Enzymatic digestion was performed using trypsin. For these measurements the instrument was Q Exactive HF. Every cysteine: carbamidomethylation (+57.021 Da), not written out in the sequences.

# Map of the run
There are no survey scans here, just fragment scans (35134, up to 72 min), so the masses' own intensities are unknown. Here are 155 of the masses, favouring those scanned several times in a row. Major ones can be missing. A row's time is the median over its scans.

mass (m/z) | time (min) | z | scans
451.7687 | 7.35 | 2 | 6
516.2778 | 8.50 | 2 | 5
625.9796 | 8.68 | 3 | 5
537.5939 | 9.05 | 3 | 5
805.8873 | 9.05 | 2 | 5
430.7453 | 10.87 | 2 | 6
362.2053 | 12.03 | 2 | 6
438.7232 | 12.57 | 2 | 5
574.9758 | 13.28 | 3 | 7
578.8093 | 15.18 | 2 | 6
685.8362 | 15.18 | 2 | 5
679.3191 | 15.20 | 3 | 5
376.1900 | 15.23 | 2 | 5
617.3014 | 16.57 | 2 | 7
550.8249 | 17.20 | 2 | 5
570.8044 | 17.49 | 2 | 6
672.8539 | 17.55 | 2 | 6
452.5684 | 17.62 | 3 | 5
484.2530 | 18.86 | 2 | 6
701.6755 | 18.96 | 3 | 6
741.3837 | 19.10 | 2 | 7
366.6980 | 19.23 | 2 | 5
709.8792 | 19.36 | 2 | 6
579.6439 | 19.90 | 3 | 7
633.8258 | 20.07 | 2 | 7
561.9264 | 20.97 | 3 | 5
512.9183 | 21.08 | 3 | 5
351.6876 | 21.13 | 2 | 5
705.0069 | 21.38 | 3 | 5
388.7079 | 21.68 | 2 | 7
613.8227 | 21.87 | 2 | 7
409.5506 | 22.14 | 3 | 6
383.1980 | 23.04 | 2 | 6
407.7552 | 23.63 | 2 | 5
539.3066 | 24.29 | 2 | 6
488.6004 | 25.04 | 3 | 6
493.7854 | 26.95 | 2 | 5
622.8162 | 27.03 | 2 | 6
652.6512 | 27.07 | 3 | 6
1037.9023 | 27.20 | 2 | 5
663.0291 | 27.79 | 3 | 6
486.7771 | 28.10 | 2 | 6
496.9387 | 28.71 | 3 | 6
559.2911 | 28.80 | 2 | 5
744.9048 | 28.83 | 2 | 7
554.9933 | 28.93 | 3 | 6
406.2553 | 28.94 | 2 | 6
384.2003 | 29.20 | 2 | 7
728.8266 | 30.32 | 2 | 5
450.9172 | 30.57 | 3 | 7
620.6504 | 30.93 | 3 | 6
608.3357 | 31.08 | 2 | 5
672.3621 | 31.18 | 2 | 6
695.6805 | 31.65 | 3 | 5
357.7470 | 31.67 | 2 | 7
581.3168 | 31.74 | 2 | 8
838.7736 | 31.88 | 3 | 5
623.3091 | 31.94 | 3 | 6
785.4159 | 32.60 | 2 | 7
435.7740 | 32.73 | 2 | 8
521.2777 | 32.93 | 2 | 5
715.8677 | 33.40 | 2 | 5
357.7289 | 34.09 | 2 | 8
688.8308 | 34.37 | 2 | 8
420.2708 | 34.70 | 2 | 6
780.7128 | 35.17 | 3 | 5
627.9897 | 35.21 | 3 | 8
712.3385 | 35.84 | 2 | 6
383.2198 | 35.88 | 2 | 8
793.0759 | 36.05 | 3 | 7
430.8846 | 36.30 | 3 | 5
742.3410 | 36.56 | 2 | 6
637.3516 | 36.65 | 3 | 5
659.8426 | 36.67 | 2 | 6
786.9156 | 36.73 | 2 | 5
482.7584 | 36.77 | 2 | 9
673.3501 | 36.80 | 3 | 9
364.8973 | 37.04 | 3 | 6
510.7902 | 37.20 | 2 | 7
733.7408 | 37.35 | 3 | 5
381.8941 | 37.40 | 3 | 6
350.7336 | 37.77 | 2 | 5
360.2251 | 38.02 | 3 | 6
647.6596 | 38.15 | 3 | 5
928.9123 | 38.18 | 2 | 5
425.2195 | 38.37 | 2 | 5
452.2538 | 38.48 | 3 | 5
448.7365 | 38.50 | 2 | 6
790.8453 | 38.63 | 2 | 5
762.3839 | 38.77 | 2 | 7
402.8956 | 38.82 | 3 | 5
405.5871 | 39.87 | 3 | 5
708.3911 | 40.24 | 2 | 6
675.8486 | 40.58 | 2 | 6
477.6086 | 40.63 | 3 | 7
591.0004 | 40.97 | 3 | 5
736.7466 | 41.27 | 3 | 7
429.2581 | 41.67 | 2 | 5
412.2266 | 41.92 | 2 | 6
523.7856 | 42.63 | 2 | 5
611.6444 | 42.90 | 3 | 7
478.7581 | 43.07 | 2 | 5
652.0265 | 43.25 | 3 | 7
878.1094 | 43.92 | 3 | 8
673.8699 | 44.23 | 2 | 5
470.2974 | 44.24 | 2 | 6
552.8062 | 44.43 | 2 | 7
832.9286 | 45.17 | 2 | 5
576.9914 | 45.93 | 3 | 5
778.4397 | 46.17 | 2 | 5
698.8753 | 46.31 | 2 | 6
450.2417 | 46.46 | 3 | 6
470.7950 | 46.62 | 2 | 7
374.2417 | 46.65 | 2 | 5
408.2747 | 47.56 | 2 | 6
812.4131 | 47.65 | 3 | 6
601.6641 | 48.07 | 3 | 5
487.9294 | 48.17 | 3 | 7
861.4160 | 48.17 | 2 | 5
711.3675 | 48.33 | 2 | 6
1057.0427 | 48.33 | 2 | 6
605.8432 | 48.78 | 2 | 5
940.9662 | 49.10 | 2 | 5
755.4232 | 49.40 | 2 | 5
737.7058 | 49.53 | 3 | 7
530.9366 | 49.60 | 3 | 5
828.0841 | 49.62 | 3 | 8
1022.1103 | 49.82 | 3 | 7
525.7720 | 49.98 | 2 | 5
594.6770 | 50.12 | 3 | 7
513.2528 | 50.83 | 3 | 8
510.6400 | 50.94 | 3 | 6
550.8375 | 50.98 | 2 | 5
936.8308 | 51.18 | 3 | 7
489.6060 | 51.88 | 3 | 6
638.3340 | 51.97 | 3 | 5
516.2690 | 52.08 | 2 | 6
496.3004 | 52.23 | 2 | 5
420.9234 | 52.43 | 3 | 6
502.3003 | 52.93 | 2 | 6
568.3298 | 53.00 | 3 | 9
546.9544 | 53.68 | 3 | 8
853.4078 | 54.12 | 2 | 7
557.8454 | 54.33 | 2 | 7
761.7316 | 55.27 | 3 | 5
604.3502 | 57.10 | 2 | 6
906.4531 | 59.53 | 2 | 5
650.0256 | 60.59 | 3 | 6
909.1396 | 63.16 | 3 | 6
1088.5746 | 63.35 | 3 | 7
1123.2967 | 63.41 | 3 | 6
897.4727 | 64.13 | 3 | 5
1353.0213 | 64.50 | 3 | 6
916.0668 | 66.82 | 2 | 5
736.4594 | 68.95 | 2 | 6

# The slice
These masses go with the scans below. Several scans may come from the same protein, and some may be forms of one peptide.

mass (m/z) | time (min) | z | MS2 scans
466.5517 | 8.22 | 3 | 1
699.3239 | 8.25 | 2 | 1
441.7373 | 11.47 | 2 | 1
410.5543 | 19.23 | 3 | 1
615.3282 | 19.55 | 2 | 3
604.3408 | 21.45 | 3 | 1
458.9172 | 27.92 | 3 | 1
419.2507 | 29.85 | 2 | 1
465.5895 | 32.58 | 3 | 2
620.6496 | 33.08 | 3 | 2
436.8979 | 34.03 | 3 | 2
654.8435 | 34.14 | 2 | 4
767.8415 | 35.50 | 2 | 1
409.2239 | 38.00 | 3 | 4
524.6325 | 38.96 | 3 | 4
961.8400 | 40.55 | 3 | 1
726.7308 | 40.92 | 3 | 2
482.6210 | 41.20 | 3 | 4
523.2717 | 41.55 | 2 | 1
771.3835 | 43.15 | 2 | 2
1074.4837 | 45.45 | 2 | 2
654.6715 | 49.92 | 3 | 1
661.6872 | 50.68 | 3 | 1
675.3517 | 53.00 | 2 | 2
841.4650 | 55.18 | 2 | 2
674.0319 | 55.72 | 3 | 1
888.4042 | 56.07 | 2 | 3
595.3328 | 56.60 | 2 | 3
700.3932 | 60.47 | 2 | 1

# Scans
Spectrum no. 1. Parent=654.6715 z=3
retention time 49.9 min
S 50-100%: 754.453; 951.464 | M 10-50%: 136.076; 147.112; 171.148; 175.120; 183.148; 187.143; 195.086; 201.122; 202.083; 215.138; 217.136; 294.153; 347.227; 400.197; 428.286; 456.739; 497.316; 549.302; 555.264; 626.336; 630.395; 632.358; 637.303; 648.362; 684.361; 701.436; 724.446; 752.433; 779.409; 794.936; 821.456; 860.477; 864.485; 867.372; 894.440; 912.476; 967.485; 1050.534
Interpretation: LNRLPSACVGDMVMATVK
Match probability: 99%
Fragment assignments:
* 147.112 = y1
* 347.227 = y3
* 549.302 = y5
* 648.362 = y6
* 779.409 = y7
* 894.440 = y8
* 951.464 = y9
* 1050.534 = y10
* 497.316 = b4
* 752.433 = b7
* 912.476 = b8
* 456.739 = b8^2+
* 201.122 = y4-17^2+
* 724.446 = a7

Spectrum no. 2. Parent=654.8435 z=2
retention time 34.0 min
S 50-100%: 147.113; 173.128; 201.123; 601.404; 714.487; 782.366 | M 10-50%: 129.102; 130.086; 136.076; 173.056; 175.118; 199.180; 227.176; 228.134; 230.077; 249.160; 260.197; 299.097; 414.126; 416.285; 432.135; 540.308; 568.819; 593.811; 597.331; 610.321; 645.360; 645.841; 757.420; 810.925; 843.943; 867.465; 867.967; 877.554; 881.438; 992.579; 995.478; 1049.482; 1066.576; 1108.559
Interpretation: DGGSDYLGKGVLK
Match probability: 99%
Fragment assignments:
* 147.113 = y1
* 260.197 = y2
* 416.285 = y4
* 601.404 = y6
* 714.487 = y7
* 877.554 = y8
* 992.579 = y9
* 540.308 = y10^2+
* 568.819 = y11^2+
* 597.331 = y12^2+
* 173.056 = b2
* 230.077 = b3
* 432.135 = b5
* 1049.482 = b11
* 129.102 = y1-18
* 130.086 = y1-17
* 299.097 = b4-18
* 414.126 = b5-18
* 645.841 = prec-18^2+
* 136.076 = imm(Y)

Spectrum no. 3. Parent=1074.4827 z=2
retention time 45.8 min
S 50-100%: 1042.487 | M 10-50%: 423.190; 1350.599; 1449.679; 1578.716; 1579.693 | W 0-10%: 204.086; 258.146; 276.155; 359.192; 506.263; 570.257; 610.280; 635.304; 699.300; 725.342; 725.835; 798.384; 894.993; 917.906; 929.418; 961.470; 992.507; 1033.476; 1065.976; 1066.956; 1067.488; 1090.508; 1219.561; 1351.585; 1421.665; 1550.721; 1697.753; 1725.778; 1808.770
Interpretation: LAEQAERYEEMVEFM(ox)EK
Match probability: 99%
Fragment assignments:
* 276.155 = y2
* 423.190 = y3
* 570.257 = y4
* 699.300 = y5
* 798.384 = y6
* 929.418 = y7
* 917.906 = y14^2+
* 961.470 = b8
* 1090.508 = b9
* 1219.561 = b10
* 610.280 = b10^2+
* 1350.599 = b11
* 1449.679 = b12
* 725.342 = b12^2+
* 1578.716 = b13
* 1725.778 = b14
* 258.146 = y2-18
* 359.192 = y3-64
* 506.263 = y4-64
* 635.304 = y5-64
* 1421.665 = a12
* 1550.721 = a13
* 1042.487 = prec-64^2+
* 1065.976 = prec-17^2+

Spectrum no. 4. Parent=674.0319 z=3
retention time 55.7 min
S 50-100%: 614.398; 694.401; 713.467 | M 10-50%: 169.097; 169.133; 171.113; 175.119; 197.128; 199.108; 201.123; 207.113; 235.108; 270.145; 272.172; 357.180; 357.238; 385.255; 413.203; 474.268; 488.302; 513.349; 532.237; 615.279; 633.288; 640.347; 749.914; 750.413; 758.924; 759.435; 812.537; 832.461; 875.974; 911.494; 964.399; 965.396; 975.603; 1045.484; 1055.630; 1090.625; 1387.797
Interpretation: TPASFEPSIDYVVTKIPR
Match probability: 99%
Fragment assignments:
* 175.119 = y1
* 272.172 = y2
* 385.255 = y3
* 513.349 = y4
* 614.398 = y5
* 713.467 = y6
* 357.238 = y6^2+
* 812.537 = y7
* 975.603 = y8
* 488.302 = y8^2+
* 1090.625 = y9
* 1387.797 = y12
* 694.401 = y12^2+
* 758.924 = y13^2+
* 832.461 = y14^2+
* 875.974 = y15^2+
* 911.494 = y16^2+
* 640.347 = y17^3+
* 199.108 = b2
* 270.145 = b3
* 357.180 = b4
* 633.288 = b6
* 1045.484 = b10
* 749.914 = y13-18^2+
* 750.413 = y13-17^2+
* 615.279 = b6-18
* 171.113 = a2
* 169.097 = int. PA
* 201.123 = int. SI
* 207.113 = int. SF-28
* 235.108 = int. SF
* 413.203 = int. PSID
* 532.237 = int. PASFE

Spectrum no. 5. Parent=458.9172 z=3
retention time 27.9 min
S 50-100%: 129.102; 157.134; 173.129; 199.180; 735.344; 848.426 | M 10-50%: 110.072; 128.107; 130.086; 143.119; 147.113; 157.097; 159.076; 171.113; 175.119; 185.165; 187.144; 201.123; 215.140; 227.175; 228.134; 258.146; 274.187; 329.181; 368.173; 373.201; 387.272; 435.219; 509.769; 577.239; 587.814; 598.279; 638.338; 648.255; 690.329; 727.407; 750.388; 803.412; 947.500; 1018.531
Interpretation: VTGVGILHYSNSK
Match probability: 99%
Fragment assignments:
* 147.113 = y1
* 435.219 = y4
* 598.279 = y5
* 735.344 = y6
* 368.173 = y6^2+
* 848.426 = y7
* 1018.531 = y9
* 509.769 = y9^2+
* 373.201 = y10^3+
* 587.814 = y11^2+
* 638.338 = y12^2+
* 201.123 = b2
* 258.146 = b3
* 129.102 = y1-18
* 130.086 = y1-17
* 173.129 = a2
* 143.119 = int. GI-28
* 157.097 = int. GV
* 159.076 = int. TG
* 171.113 = int. GI
* 199.180 = int. IL-28
* 227.175 = int. IL
* 110.072 = imm(H)

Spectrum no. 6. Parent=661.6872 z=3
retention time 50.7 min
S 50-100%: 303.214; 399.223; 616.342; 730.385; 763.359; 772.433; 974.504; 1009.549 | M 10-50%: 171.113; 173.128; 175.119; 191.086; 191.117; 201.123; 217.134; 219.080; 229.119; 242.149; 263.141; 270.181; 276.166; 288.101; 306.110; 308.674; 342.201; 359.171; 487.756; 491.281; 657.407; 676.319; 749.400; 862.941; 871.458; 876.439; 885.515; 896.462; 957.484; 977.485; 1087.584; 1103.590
Interpretation: AGVREVHFLPFNPTDKR
Match probability: 90%
Fragment assignments:
* 175.119 = y1
* 303.214 = y2
* 616.342 = y5
* 308.674 = y5^2+
* 730.385 = y6
* 974.504 = y8
* 487.756 = y8^2+
* 1087.584 = y9
* 749.400 = b7
* 1009.549 = b9
* 957.484 = y8-17
* 359.171 = int. PFN

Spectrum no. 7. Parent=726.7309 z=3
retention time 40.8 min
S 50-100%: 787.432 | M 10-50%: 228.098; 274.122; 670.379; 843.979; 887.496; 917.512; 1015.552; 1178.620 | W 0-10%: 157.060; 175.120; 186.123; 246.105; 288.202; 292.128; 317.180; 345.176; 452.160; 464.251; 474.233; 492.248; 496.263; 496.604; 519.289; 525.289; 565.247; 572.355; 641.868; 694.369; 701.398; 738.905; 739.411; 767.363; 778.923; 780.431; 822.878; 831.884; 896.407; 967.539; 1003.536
Interpretation: SSAVFIPHGPGAVRD(me)VASQIR
Match probability: 25%
Close rivals: SSAVFIPHGPGAVR(me)DVASQIR 10%
Fragment assignments (top candidate):
* 175.120 = y1
* 288.202 = y2
* 641.868 = y12^2+
* 670.379 = y13^2+
* 738.905 = y14^2+
* 787.432 = y15^2+
* 843.979 = y16^2+
* 917.512 = y17^2+
* 246.105 = b3
* 345.176 = b4
* 492.248 = b5
* 778.923 = y15-17^2+
* 157.060 = b2-18
* 228.098 = b3-18
* 474.233 = b5-18
* 317.180 = a4
* 464.251 = a5
* 739.411 = y14^2+ isotope

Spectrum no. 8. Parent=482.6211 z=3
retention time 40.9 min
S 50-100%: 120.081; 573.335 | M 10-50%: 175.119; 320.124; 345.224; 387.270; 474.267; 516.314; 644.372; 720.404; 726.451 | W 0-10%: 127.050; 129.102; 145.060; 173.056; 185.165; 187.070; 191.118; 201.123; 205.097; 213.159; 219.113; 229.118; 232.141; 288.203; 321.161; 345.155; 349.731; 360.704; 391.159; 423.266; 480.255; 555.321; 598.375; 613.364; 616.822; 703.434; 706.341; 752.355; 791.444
Interpretation: KKLLDGAFGEVLR
Match probability: 99%
Fragment assignments:
* 175.119 = y1
* 288.203 = y2
* 387.270 = y3
* 516.314 = y4
* 573.335 = y5
* 720.404 = y6
* 360.704 = y6^2+
* 791.444 = y7
* 129.102 = b2^2+
* 726.451 = b7
* 555.321 = y5-18
* 185.165 = int. VL-28
* 187.070 = int. GE
* 191.118 = int. AF-28
* 201.123 = int. LD-28
* 205.097 = int. FG
* 213.159 = int. VL
* 219.113 = int. AF
* 229.118 = int. LD
* 120.081 = imm(F)
Probably mixed in: GDFAIDIGR, charge 2, m/z 482.25; its peaks: b2 173.056, y2 232.141, b3 320.124, y3 345.224, b4 391.159, y6 644.372

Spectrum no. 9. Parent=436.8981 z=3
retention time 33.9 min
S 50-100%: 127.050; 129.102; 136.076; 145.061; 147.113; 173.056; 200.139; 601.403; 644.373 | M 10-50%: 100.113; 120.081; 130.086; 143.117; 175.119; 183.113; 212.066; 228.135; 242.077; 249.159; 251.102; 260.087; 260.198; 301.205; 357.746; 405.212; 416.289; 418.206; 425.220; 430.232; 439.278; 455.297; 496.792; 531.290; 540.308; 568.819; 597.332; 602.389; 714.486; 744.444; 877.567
Same neutral mass as scan 2, in a different charge state and at about the same time. The peaks in common include that scan's y1, y2, y4, y6, y7, y10^2+, y11^2+ and y12^2+.
Interpretation: DGGSDYLGKGVLK
Match probability: 99%
Fragment assignments:
* 147.113 = y1
* 260.198 = y2
* 416.289 = y4
* 601.403 = y6
* 301.205 = y6^2+
* 714.486 = y7
* 357.746 = y7^2+
* 439.278 = y8^2+
* 496.792 = y9^2+
* 540.308 = y10^2+
* 568.819 = y11^2+
* 597.332 = y12^2+
* 173.056 = b2
* 129.102 = y1-18
* 130.086 = y1-17
* 212.066 = b3-18
* 145.061 = a2
* 242.077 = int. GSD-18
* 260.087 = int. GSD
* 136.076 = imm(Y)

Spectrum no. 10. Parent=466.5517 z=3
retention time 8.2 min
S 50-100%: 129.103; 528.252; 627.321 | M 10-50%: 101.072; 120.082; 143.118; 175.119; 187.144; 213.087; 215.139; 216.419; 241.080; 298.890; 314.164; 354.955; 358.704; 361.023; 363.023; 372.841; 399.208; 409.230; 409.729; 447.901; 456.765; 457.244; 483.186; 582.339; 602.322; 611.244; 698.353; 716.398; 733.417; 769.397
Interpretation: no peptide assigned

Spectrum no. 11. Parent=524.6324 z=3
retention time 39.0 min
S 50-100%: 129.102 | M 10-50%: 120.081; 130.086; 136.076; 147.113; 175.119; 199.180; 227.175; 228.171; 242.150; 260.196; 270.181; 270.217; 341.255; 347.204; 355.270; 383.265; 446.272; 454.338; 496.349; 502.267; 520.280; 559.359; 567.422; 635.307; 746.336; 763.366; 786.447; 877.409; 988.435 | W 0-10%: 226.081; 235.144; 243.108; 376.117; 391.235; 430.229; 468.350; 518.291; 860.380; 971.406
Interpretation: VKLLIQNQDEMLK
Match probability: 50%
Close rivals: VKLLIQNQDEMIK 50%
Fragment assignments (top candidate):
* 147.113 = y1
* 260.196 = y2
* 391.235 = y3
* 520.280 = y4
* 635.307 = y5
* 763.366 = y6
* 877.409 = y7
* 228.171 = b2
* 341.255 = b3
* 454.338 = b4
* 567.422 = b5
* 129.102 = y1-18
* 130.086 = y1-17
* 502.267 = y4-18
* 746.336 = y6-17
* 860.380 = y7-17
* 988.435 = y8-17
* 518.291 = b9-17^2+
* 786.447 = prec^2+
* 199.180 = int. LL-28
* 227.175 = int. LL
* 242.150 = int. IQ
* 243.108 = int. QN
* 355.270 = int. KLL
* 376.117 = int. DEM

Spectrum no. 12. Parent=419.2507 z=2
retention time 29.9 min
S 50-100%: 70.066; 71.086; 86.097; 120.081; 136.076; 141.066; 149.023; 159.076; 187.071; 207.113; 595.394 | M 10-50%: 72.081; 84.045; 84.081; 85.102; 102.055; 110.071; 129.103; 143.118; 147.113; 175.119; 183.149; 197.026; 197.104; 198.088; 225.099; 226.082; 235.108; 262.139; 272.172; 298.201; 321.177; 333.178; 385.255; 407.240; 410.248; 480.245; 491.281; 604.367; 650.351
Interpretation: QNPLLPR
Match probability: 60%
Fragment assignments:
* 175.119 = y1
* 272.172 = y2
* 385.255 = y3
* 595.394 = y5
* 298.201 = y5^2+
* 225.099 = b2-18
* 226.082 = b2-17
* 410.248 = prec-18^2+
* 70.066 = imm(P)
* 84.045 = imm(Q-17)
* 86.097 = imm(L/I)

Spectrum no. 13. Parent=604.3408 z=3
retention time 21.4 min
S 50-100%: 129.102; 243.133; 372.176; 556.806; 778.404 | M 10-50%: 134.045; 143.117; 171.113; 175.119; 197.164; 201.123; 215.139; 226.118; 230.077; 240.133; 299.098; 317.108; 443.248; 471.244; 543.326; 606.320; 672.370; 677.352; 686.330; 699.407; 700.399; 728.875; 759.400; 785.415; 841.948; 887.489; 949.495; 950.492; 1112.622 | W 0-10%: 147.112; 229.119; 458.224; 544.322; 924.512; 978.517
Interpretation: KLIGATDPQKSEPGTIR
Match probability: 99%
Fragment assignments:
* 175.119 = y1
* 543.326 = y5
* 672.370 = y6
* 759.400 = y7
* 887.489 = y8
* 1112.622 = y10
* 556.806 = y10^2+
* 728.875 = y14^2+
* 785.415 = y15^2+
* 841.948 = y16^2+
* 699.407 = b7
* 924.512 = b9

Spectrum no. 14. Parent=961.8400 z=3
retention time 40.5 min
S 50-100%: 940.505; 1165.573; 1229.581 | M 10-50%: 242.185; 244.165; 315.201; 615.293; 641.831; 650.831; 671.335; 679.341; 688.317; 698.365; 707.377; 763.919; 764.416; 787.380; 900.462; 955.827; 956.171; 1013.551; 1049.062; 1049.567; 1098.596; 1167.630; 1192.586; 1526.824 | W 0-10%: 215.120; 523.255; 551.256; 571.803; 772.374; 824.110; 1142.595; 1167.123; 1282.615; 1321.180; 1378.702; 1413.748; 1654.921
Interpretation: ALNDHHVLLEGTLLKPNMVTPGSDSPK
Match probability: 90%
Fragment assignments:
* 244.165 = y2
* 1229.581 = y12
* 615.293 = y12^2+
* 679.341 = y13^2+
* 1049.062 = y20^2+
* 1098.596 = y21^2+
* 1167.123 = y22^2+
* 551.256 = b5
* 688.317 = b6
* 787.380 = b7
* 900.462 = b8
* 1013.551 = b9
* 1142.595 = b10
* 571.803 = b10^2+
* 650.831 = b12^2+
* 1413.748 = b13
* 707.377 = b13^2+
* 1526.824 = b14
* 763.919 = b14^2+
* 1654.921 = b15
* 641.831 = b12-18^2+
* 698.365 = b13-18^2+
* 955.827 = prec-18^3+
* 956.171 = prec-17^3+
* 242.185 = int. LK
* 764.416 = b14^2+ isotope
* 1049.567 = y20^2+ isotope
* 1167.630 = y22^2+ isotope

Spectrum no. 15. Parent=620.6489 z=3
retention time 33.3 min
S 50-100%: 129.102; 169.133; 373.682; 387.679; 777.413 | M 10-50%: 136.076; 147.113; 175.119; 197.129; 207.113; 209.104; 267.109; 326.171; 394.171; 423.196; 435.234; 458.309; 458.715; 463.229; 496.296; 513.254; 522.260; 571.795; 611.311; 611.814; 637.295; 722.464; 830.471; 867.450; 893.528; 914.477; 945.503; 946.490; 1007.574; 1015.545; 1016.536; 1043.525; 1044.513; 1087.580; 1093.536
Interpretation: ETVQYPVEHPEKFEK
Match probability: 85%
Fragment assignments:
* 147.113 = y1
* 777.413 = y6
* 914.477 = y7
* 522.260 = y8^2+
* 571.795 = y9^2+
* 129.102 = y1-18
* 513.254 = y8-18^2+
* 611.311 = y10-18^2+
* 611.814 = y10-17^2+
* 326.171 = int. PVE
* 463.229 = int. PVEH
* 136.076 = imm(Y)

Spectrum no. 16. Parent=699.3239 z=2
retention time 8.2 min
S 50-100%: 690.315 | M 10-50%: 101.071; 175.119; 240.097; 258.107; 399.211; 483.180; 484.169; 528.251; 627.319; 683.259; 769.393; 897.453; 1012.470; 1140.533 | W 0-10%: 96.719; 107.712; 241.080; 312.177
Interpretation: no peptide assigned

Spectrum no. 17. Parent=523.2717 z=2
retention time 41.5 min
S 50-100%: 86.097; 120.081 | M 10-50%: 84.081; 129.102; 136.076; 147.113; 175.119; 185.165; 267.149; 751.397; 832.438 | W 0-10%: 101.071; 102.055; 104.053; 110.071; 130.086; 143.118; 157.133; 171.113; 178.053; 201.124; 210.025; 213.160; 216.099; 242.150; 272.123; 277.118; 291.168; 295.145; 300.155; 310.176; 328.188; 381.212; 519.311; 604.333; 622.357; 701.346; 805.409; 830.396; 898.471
Interpretation: FFEAAVAYK
Match probability: 99%
Fragment assignments:
* 147.113 = y1
* 310.176 = y2
* 381.212 = y3
* 622.357 = y6
* 751.397 = y7
* 898.471 = y8
* 295.145 = b2
* 129.102 = y1-18
* 130.086 = y1-17
* 267.149 = a2
* 143.118 = int. AV-28
* 171.113 = int. AV
* 242.150 = int. AAV
* 272.123 = int. EAA
* 277.118 = int. FE
* 84.081 = imm(K-17)
* 102.055 = imm(E)
* 120.081 = imm(F)
* 136.076 = imm(Y)

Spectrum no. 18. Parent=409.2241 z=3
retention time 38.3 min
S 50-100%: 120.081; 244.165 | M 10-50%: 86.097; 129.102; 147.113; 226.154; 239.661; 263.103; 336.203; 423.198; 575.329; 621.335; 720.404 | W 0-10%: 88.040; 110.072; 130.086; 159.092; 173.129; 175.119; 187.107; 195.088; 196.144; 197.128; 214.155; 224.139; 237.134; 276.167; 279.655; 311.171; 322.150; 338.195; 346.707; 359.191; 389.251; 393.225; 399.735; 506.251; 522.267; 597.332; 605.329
Interpretation: VVHGIDVFDPK
Match probability: 99%
Fragment assignments:
* 147.113 = y1
* 244.165 = y2
* 359.191 = y3
* 605.329 = y5
* 336.203 = b3
* 393.225 = b4
* 621.335 = b6
* 311.171 = b6^2+
* 720.404 = b7
* 129.102 = y1-18
* 130.086 = y1-17
* 226.154 = y2-18
* 195.088 = int. HG
* 237.134 = int. VH
* 263.103 = int. FD
* 423.198 = int. HGID
* 86.097 = imm(L/I)
* 88.040 = imm(D)
* 110.072 = imm(H)
* 120.081 = imm(F)

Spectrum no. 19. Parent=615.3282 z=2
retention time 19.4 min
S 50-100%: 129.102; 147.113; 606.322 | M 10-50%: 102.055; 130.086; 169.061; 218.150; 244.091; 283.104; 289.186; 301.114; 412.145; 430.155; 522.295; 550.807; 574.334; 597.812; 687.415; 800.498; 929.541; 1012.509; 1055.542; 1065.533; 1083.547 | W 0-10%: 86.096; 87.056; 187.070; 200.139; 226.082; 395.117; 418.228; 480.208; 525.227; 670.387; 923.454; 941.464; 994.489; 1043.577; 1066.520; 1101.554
Interpretation: EGNEIIREAAK
Match probability: 99%
Fragment assignments:
* 147.113 = y1
* 218.150 = y2
* 289.186 = y3
* 418.228 = y4
* 574.334 = y5
* 687.415 = y6
* 800.498 = y7
* 929.541 = y8
* 1043.577 = y9
* 522.295 = y9^2+
* 550.807 = y10^2+
* 187.070 = b2
* 301.114 = b3
* 430.155 = b4
* 941.464 = b8
* 1012.509 = b9
* 1083.547 = b10
* 129.102 = y1-18
* 130.086 = y1-17
* 200.139 = y2-18
* 670.387 = y6-17
* 169.061 = b2-18
* 283.104 = b3-18
* 412.145 = b4-18
* 525.227 = b5-18
* 923.454 = b8-18
* 994.489 = b9-18
* 1065.533 = b10-18
* 1066.520 = b10-17
* 102.055 = a1
* 1055.542 = a10
* 606.322 = prec-18^2+
* 226.082 = int. NE-18
* 244.091 = int. NE
* 86.096 = imm(L/I)
* 87.056 = imm(N)

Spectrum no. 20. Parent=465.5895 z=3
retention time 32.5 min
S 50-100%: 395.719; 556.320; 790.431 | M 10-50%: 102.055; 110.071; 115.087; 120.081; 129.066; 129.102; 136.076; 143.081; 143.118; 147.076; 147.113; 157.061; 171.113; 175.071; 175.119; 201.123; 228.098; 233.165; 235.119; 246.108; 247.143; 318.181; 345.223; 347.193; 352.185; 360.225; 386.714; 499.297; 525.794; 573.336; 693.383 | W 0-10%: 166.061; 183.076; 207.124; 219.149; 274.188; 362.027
Interpretation: SSAVFIPHGPGAVR
Match probability: 99%
Fragment assignments:
* 175.119 = y1
* 274.188 = y2
* 345.223 = y3
* 499.297 = y5
* 556.320 = y6
* 693.383 = y7
* 347.193 = y7^2+
* 790.431 = y8
* 395.719 = y8^2+
* 525.794 = y10^2+
* 175.071 = b2
* 246.108 = b3
* 157.061 = b2-18
* 228.098 = b3-18
* 147.076 = a2
* 129.066 = int. GA
* 143.118 = int. AV-28
* 171.113 = int. AV
* 207.124 = int. PH-28
* 219.149 = int. VF-28
* 235.119 = int. PH
* 247.143 = int. VF
* 318.181 = int. AVF
* 360.225 = int. VFI
* 110.071 = imm(H)
* 120.081 = imm(F)

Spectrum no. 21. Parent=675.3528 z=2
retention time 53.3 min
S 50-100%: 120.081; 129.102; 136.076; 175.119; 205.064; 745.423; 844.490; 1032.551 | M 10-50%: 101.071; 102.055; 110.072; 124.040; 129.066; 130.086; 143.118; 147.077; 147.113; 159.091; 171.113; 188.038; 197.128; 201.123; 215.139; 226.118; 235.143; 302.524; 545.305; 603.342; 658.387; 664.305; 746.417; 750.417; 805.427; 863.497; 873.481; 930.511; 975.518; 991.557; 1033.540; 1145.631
Interpretation: GM(ox)IGMVSIGDVVR
Match probability: 99%
Fragment assignments:
* 175.119 = y1
* 545.305 = y5
* 658.387 = y6
* 745.423 = y7
* 844.490 = y8
* 1032.551 = y10
* 1145.631 = y11
* 205.064 = b2

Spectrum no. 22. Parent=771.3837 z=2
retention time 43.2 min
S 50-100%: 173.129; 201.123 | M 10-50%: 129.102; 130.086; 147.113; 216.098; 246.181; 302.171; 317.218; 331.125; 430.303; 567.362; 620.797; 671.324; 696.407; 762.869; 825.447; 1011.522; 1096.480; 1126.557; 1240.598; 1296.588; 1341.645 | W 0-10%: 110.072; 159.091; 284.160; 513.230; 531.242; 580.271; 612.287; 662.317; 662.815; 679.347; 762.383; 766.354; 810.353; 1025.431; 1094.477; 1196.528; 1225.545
Interpretation: none found

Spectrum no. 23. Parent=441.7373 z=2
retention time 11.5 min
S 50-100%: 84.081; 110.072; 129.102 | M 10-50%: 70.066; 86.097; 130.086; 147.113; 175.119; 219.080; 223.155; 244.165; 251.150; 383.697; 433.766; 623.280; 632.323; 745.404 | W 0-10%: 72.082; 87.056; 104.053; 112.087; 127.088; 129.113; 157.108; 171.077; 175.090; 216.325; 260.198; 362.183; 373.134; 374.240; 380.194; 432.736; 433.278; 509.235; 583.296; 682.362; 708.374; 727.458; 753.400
Interpretation: HLEENLK
Match probability: 99%
Fragment assignments:
* 147.113 = y1
* 260.198 = y2
* 374.240 = y3
* 632.323 = y5
* 745.404 = y6
* 251.150 = b2
* 380.194 = b3
* 509.235 = b4
* 623.280 = b5
* 129.102 = y1-18
* 130.086 = y1-17
* 362.183 = b3-18
* 223.155 = a2
* 432.736 = prec-18^2+
* 373.134 = int. EEN
* 84.081 = imm(K-17)
* 86.097 = imm(L/I)
* 87.056 = imm(N)
* 110.072 = imm(H)

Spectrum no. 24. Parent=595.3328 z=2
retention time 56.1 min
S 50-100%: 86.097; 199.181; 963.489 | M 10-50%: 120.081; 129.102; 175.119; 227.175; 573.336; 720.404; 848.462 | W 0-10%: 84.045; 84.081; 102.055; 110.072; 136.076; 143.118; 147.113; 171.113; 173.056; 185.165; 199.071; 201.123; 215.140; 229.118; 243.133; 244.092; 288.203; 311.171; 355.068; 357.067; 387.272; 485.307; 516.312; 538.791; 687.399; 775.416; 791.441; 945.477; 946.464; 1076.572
Compared with scan 8, this peptide measures about 256.19 Da lighter. Shared peaks include scan 8's y1, y2, y3, y4, y5, y6 and y7.
Interpretation: LLDGAFGEVLR
Match probability: 99%
Fragment assignments:
* 175.119 = y1
* 288.203 = y2
* 387.272 = y3
* 516.312 = y4
* 573.336 = y5
* 720.404 = y6
* 791.441 = y7
* 848.462 = y8
* 963.489 = y9
* 1076.572 = y10
* 538.791 = y10^2+
* 227.175 = b2
* 945.477 = y9-18
* 946.464 = y9-17
* 199.181 = a2
* 173.056 = int. DG
* 201.123 = int. LD-28
* 229.118 = int. LD
* 244.092 = int. DGA
* 84.045 = imm(E-18)
* 86.097 = imm(L/I)
* 102.055 = imm(E)
* 120.081 = imm(F)

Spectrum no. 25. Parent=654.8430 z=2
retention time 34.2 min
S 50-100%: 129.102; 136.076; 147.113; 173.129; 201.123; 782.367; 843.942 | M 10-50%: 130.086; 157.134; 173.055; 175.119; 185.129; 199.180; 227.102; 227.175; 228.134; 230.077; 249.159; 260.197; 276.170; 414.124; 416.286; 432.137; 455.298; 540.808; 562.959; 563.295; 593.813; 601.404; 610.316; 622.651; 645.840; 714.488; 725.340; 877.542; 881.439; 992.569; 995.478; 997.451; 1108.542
The same precursor as scan 2 and at about the same time. Recurring here: that scan's b5, y1, y2, y4, y6, y7, y8 and y9.
Interpretation: DGGSDYLGKGVLK
Match probability: 99%
Fragment assignments:
* 147.113 = y1
* 260.197 = y2
* 416.286 = y4
* 601.404 = y6
* 714.488 = y7
* 877.542 = y8
* 992.569 = y9
* 173.055 = b2
* 230.077 = b3
* 432.137 = b5
* 129.102 = y1-18
* 130.086 = y1-17
* 414.124 = b5-18
* 645.840 = prec-18^2+
* 136.076 = imm(Y)

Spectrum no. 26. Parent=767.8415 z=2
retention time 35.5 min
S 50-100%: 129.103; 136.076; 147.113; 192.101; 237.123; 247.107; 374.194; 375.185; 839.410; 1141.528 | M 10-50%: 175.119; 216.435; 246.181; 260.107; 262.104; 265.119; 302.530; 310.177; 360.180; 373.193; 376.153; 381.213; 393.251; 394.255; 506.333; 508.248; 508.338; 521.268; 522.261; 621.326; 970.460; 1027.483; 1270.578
Interpretation: YTENGMSED(me)LAYK
Match probability: 65%
Close rivals: YTENGMSE(me)DLAYK 25%
Fragment assignments (top candidate):
* 147.113 = y1
* 310.177 = y2
* 381.213 = y3
* 839.410 = y7
* 970.460 = y8
* 1027.483 = y9
* 1141.528 = y10
* 1270.578 = y11
* 265.119 = b2
* 129.103 = y1-18
* 247.107 = b2-18
* 376.153 = b3-18
* 237.123 = a2
* 136.076 = imm(Y)

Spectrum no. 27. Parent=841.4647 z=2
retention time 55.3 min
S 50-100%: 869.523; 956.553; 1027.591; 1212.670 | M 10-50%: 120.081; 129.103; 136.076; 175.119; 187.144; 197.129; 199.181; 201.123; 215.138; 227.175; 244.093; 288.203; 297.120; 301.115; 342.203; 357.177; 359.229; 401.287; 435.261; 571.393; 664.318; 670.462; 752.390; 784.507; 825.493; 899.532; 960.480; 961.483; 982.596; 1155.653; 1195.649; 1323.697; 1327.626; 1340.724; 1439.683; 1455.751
Interpretation: not identified

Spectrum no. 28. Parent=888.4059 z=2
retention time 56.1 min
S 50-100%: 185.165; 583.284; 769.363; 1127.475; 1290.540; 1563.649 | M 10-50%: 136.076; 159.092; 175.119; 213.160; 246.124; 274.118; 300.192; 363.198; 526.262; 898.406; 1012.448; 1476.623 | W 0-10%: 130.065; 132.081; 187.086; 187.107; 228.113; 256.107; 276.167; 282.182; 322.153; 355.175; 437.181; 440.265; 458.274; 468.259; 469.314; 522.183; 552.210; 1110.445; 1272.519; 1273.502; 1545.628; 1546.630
Interpretation: LVSWYDNEWGYSSR(me)
Match probability: 70%
Fragment assignments:
* 276.167 = y2
* 363.198 = y3
* 526.262 = y4
* 583.284 = y5
* 769.363 = y6
* 898.406 = y7
* 1012.448 = y8
* 1127.475 = y9
* 1290.540 = y10
* 1476.623 = y11
* 1563.649 = y12
* 213.160 = b2
* 300.192 = b3
* 1110.445 = y9-17
* 1272.519 = y10-18
* 1273.502 = y10-17
* 1545.628 = y12-18
* 1546.630 = y12-17
* 282.182 = b3-18
* 468.259 = b4-18
* 185.165 = a2
* 187.107 = int. VS
* 246.124 = int. SW-28
* 256.107 = int. SW-18
* 274.118 = int. SW
* 437.181 = int. SWY
* 522.183 = int. YDNE
* 552.210 = int. SWYD
* 136.076 = imm(Y)
* 159.092 = imm(W)

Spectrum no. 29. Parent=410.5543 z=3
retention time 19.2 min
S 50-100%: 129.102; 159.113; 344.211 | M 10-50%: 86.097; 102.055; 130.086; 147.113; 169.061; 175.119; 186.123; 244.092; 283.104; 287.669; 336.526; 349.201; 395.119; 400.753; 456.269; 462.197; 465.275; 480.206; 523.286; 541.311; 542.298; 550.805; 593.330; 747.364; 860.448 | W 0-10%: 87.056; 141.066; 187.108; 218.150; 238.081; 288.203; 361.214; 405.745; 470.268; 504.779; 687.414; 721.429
Same neutral mass as scan 19, in a different charge state and at about the same time. The peaks in common include scan 19's y1, y2, y6 and y10^2+.
Interpretation: EGNEIIREAAK
Match probability: 99%
Fragment assignments:
* 147.113 = y1
* 218.150 = y2
* 287.669 = y5^2+
* 687.414 = y6
* 344.211 = y6^2+
* 400.753 = y7^2+
* 465.275 = y8^2+
* 550.805 = y10^2+
* 129.102 = y1-18
* 130.086 = y1-17
* 456.269 = y8-18^2+
* 542.298 = y10-17^2+
* 169.061 = b2-18
* 283.104 = b3-18
* 102.055 = a1
* 244.092 = int. NE
* 86.097 = imm(L/I)
* 87.056 = imm(N)

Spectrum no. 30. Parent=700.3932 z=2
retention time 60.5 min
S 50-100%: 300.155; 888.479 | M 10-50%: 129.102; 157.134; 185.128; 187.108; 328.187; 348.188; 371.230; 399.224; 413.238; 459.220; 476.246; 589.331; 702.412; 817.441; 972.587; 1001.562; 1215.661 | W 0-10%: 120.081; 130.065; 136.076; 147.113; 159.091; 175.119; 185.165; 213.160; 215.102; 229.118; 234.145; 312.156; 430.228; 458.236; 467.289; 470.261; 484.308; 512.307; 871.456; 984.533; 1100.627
Interpretation: ALDVLADILQNSK
Match probability: 99%
Fragment assignments:
* 147.113 = y1
* 234.145 = y2
* 348.188 = y3
* 476.246 = y4
* 589.331 = y5
* 702.412 = y6
* 817.441 = y7
* 888.479 = y8
* 1001.562 = y9
* 1100.627 = y10
* 1215.661 = y11
* 185.128 = b2
* 300.155 = b3
* 399.224 = b4
* 512.307 = b5
* 129.102 = y1-18
* 458.236 = y4-18
* 459.220 = y4-17
* 871.456 = y8-17
* 984.533 = y9-17
* 157.134 = a2
* 371.230 = a4
* 185.165 = int. VL-28
* 187.108 = int. DV-28
* 213.160 = int. VL
* 215.102 = int. DV
* 229.118 = int. LD
* 328.187 = int. LDV
* 413.238 = int. LADI
* 470.261 = int. DILQ

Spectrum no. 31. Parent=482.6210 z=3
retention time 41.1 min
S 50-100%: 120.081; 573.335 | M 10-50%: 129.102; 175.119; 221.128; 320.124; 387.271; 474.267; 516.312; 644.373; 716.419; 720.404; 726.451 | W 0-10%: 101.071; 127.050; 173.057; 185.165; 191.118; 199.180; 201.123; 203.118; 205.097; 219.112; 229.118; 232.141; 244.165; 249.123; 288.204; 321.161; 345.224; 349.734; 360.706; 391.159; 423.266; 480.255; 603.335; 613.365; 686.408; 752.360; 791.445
The same precursor as scan 8 and at about the same time. Shared peaks include that scan's y1, y2, y3, y4, y5, y6, y6^2+ and y7.
Interpretation: KKLLDGAFGEVLR
Match probability: 99%
Fragment assignments:
* 175.119 = y1
* 288.204 = y2
* 387.271 = y3
* 516.312 = y4
* 573.335 = y5
* 720.404 = y6
* 360.706 = y6^2+
* 791.445 = y7
* 129.102 = b2^2+
* 726.451 = b7
* 191.118 = int. AF-28
* 201.123 = int. LD-28
* 205.097 = int. FG
* 219.112 = int. AF
* 229.118 = int. LD
* 120.081 = imm(F)
Probably mixed in: GDFAIDIGR, charge 2, m/z 482.25; its peaks: b2 173.057, y2 232.141, b3 320.124, y3 345.224, b4 391.159, y6 644.373

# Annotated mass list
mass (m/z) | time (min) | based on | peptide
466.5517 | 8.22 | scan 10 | unknown
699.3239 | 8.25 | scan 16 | unknown
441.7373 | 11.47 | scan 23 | HLEENLK
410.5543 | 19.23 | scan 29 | EGNEIIREAAK
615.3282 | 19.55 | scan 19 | EGNEIIREAAK
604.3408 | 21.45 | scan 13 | KLIGATDPQKSEPGTIR
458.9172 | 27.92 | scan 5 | VTGVGILHYSNSK
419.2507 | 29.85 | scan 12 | QNPLLPR (uncertain)
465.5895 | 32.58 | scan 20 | SSAVFIPHGPGAVR
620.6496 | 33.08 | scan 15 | ETVQYPVEHPEKFEK
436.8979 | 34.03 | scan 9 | DGGSDYLGKGVLK
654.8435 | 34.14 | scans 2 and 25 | DGGSDYLGKGVLK
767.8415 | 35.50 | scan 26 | YTENGMSED(me)LAYK (site uncertain)
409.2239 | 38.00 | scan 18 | VVHGIDVFDPK
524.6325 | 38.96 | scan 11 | VKLLIQNQDEMLK (I or L uncertain)
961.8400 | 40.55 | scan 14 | ALNDHHVLLEGTLLKPNMVTPGSDSPK
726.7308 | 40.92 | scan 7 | SSAVFIPHGPGAVRD(me)VASQIR (only a guess)
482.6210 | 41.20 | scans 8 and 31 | KKLLDGAFGEVLR
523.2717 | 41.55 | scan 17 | FFEAAVAYK
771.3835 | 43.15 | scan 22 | unknown
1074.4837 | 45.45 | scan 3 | LAEQAERYEEMVEFM(ox)EK
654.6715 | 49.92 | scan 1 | LNRLPSACVGDMVMATVK
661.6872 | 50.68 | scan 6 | AGVREVHFLPFNPTDKR
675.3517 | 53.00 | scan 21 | GM(ox)IGMVSIGDVVR
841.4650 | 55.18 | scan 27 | unknown
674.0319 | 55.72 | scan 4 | TPASFEPSIDYVVTKIPR
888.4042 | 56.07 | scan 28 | LVSWYDNEWGYSSR(me) (uncertain)
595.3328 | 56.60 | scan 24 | LLDGAFGEVLR
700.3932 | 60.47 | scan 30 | ALDVLADILQNSK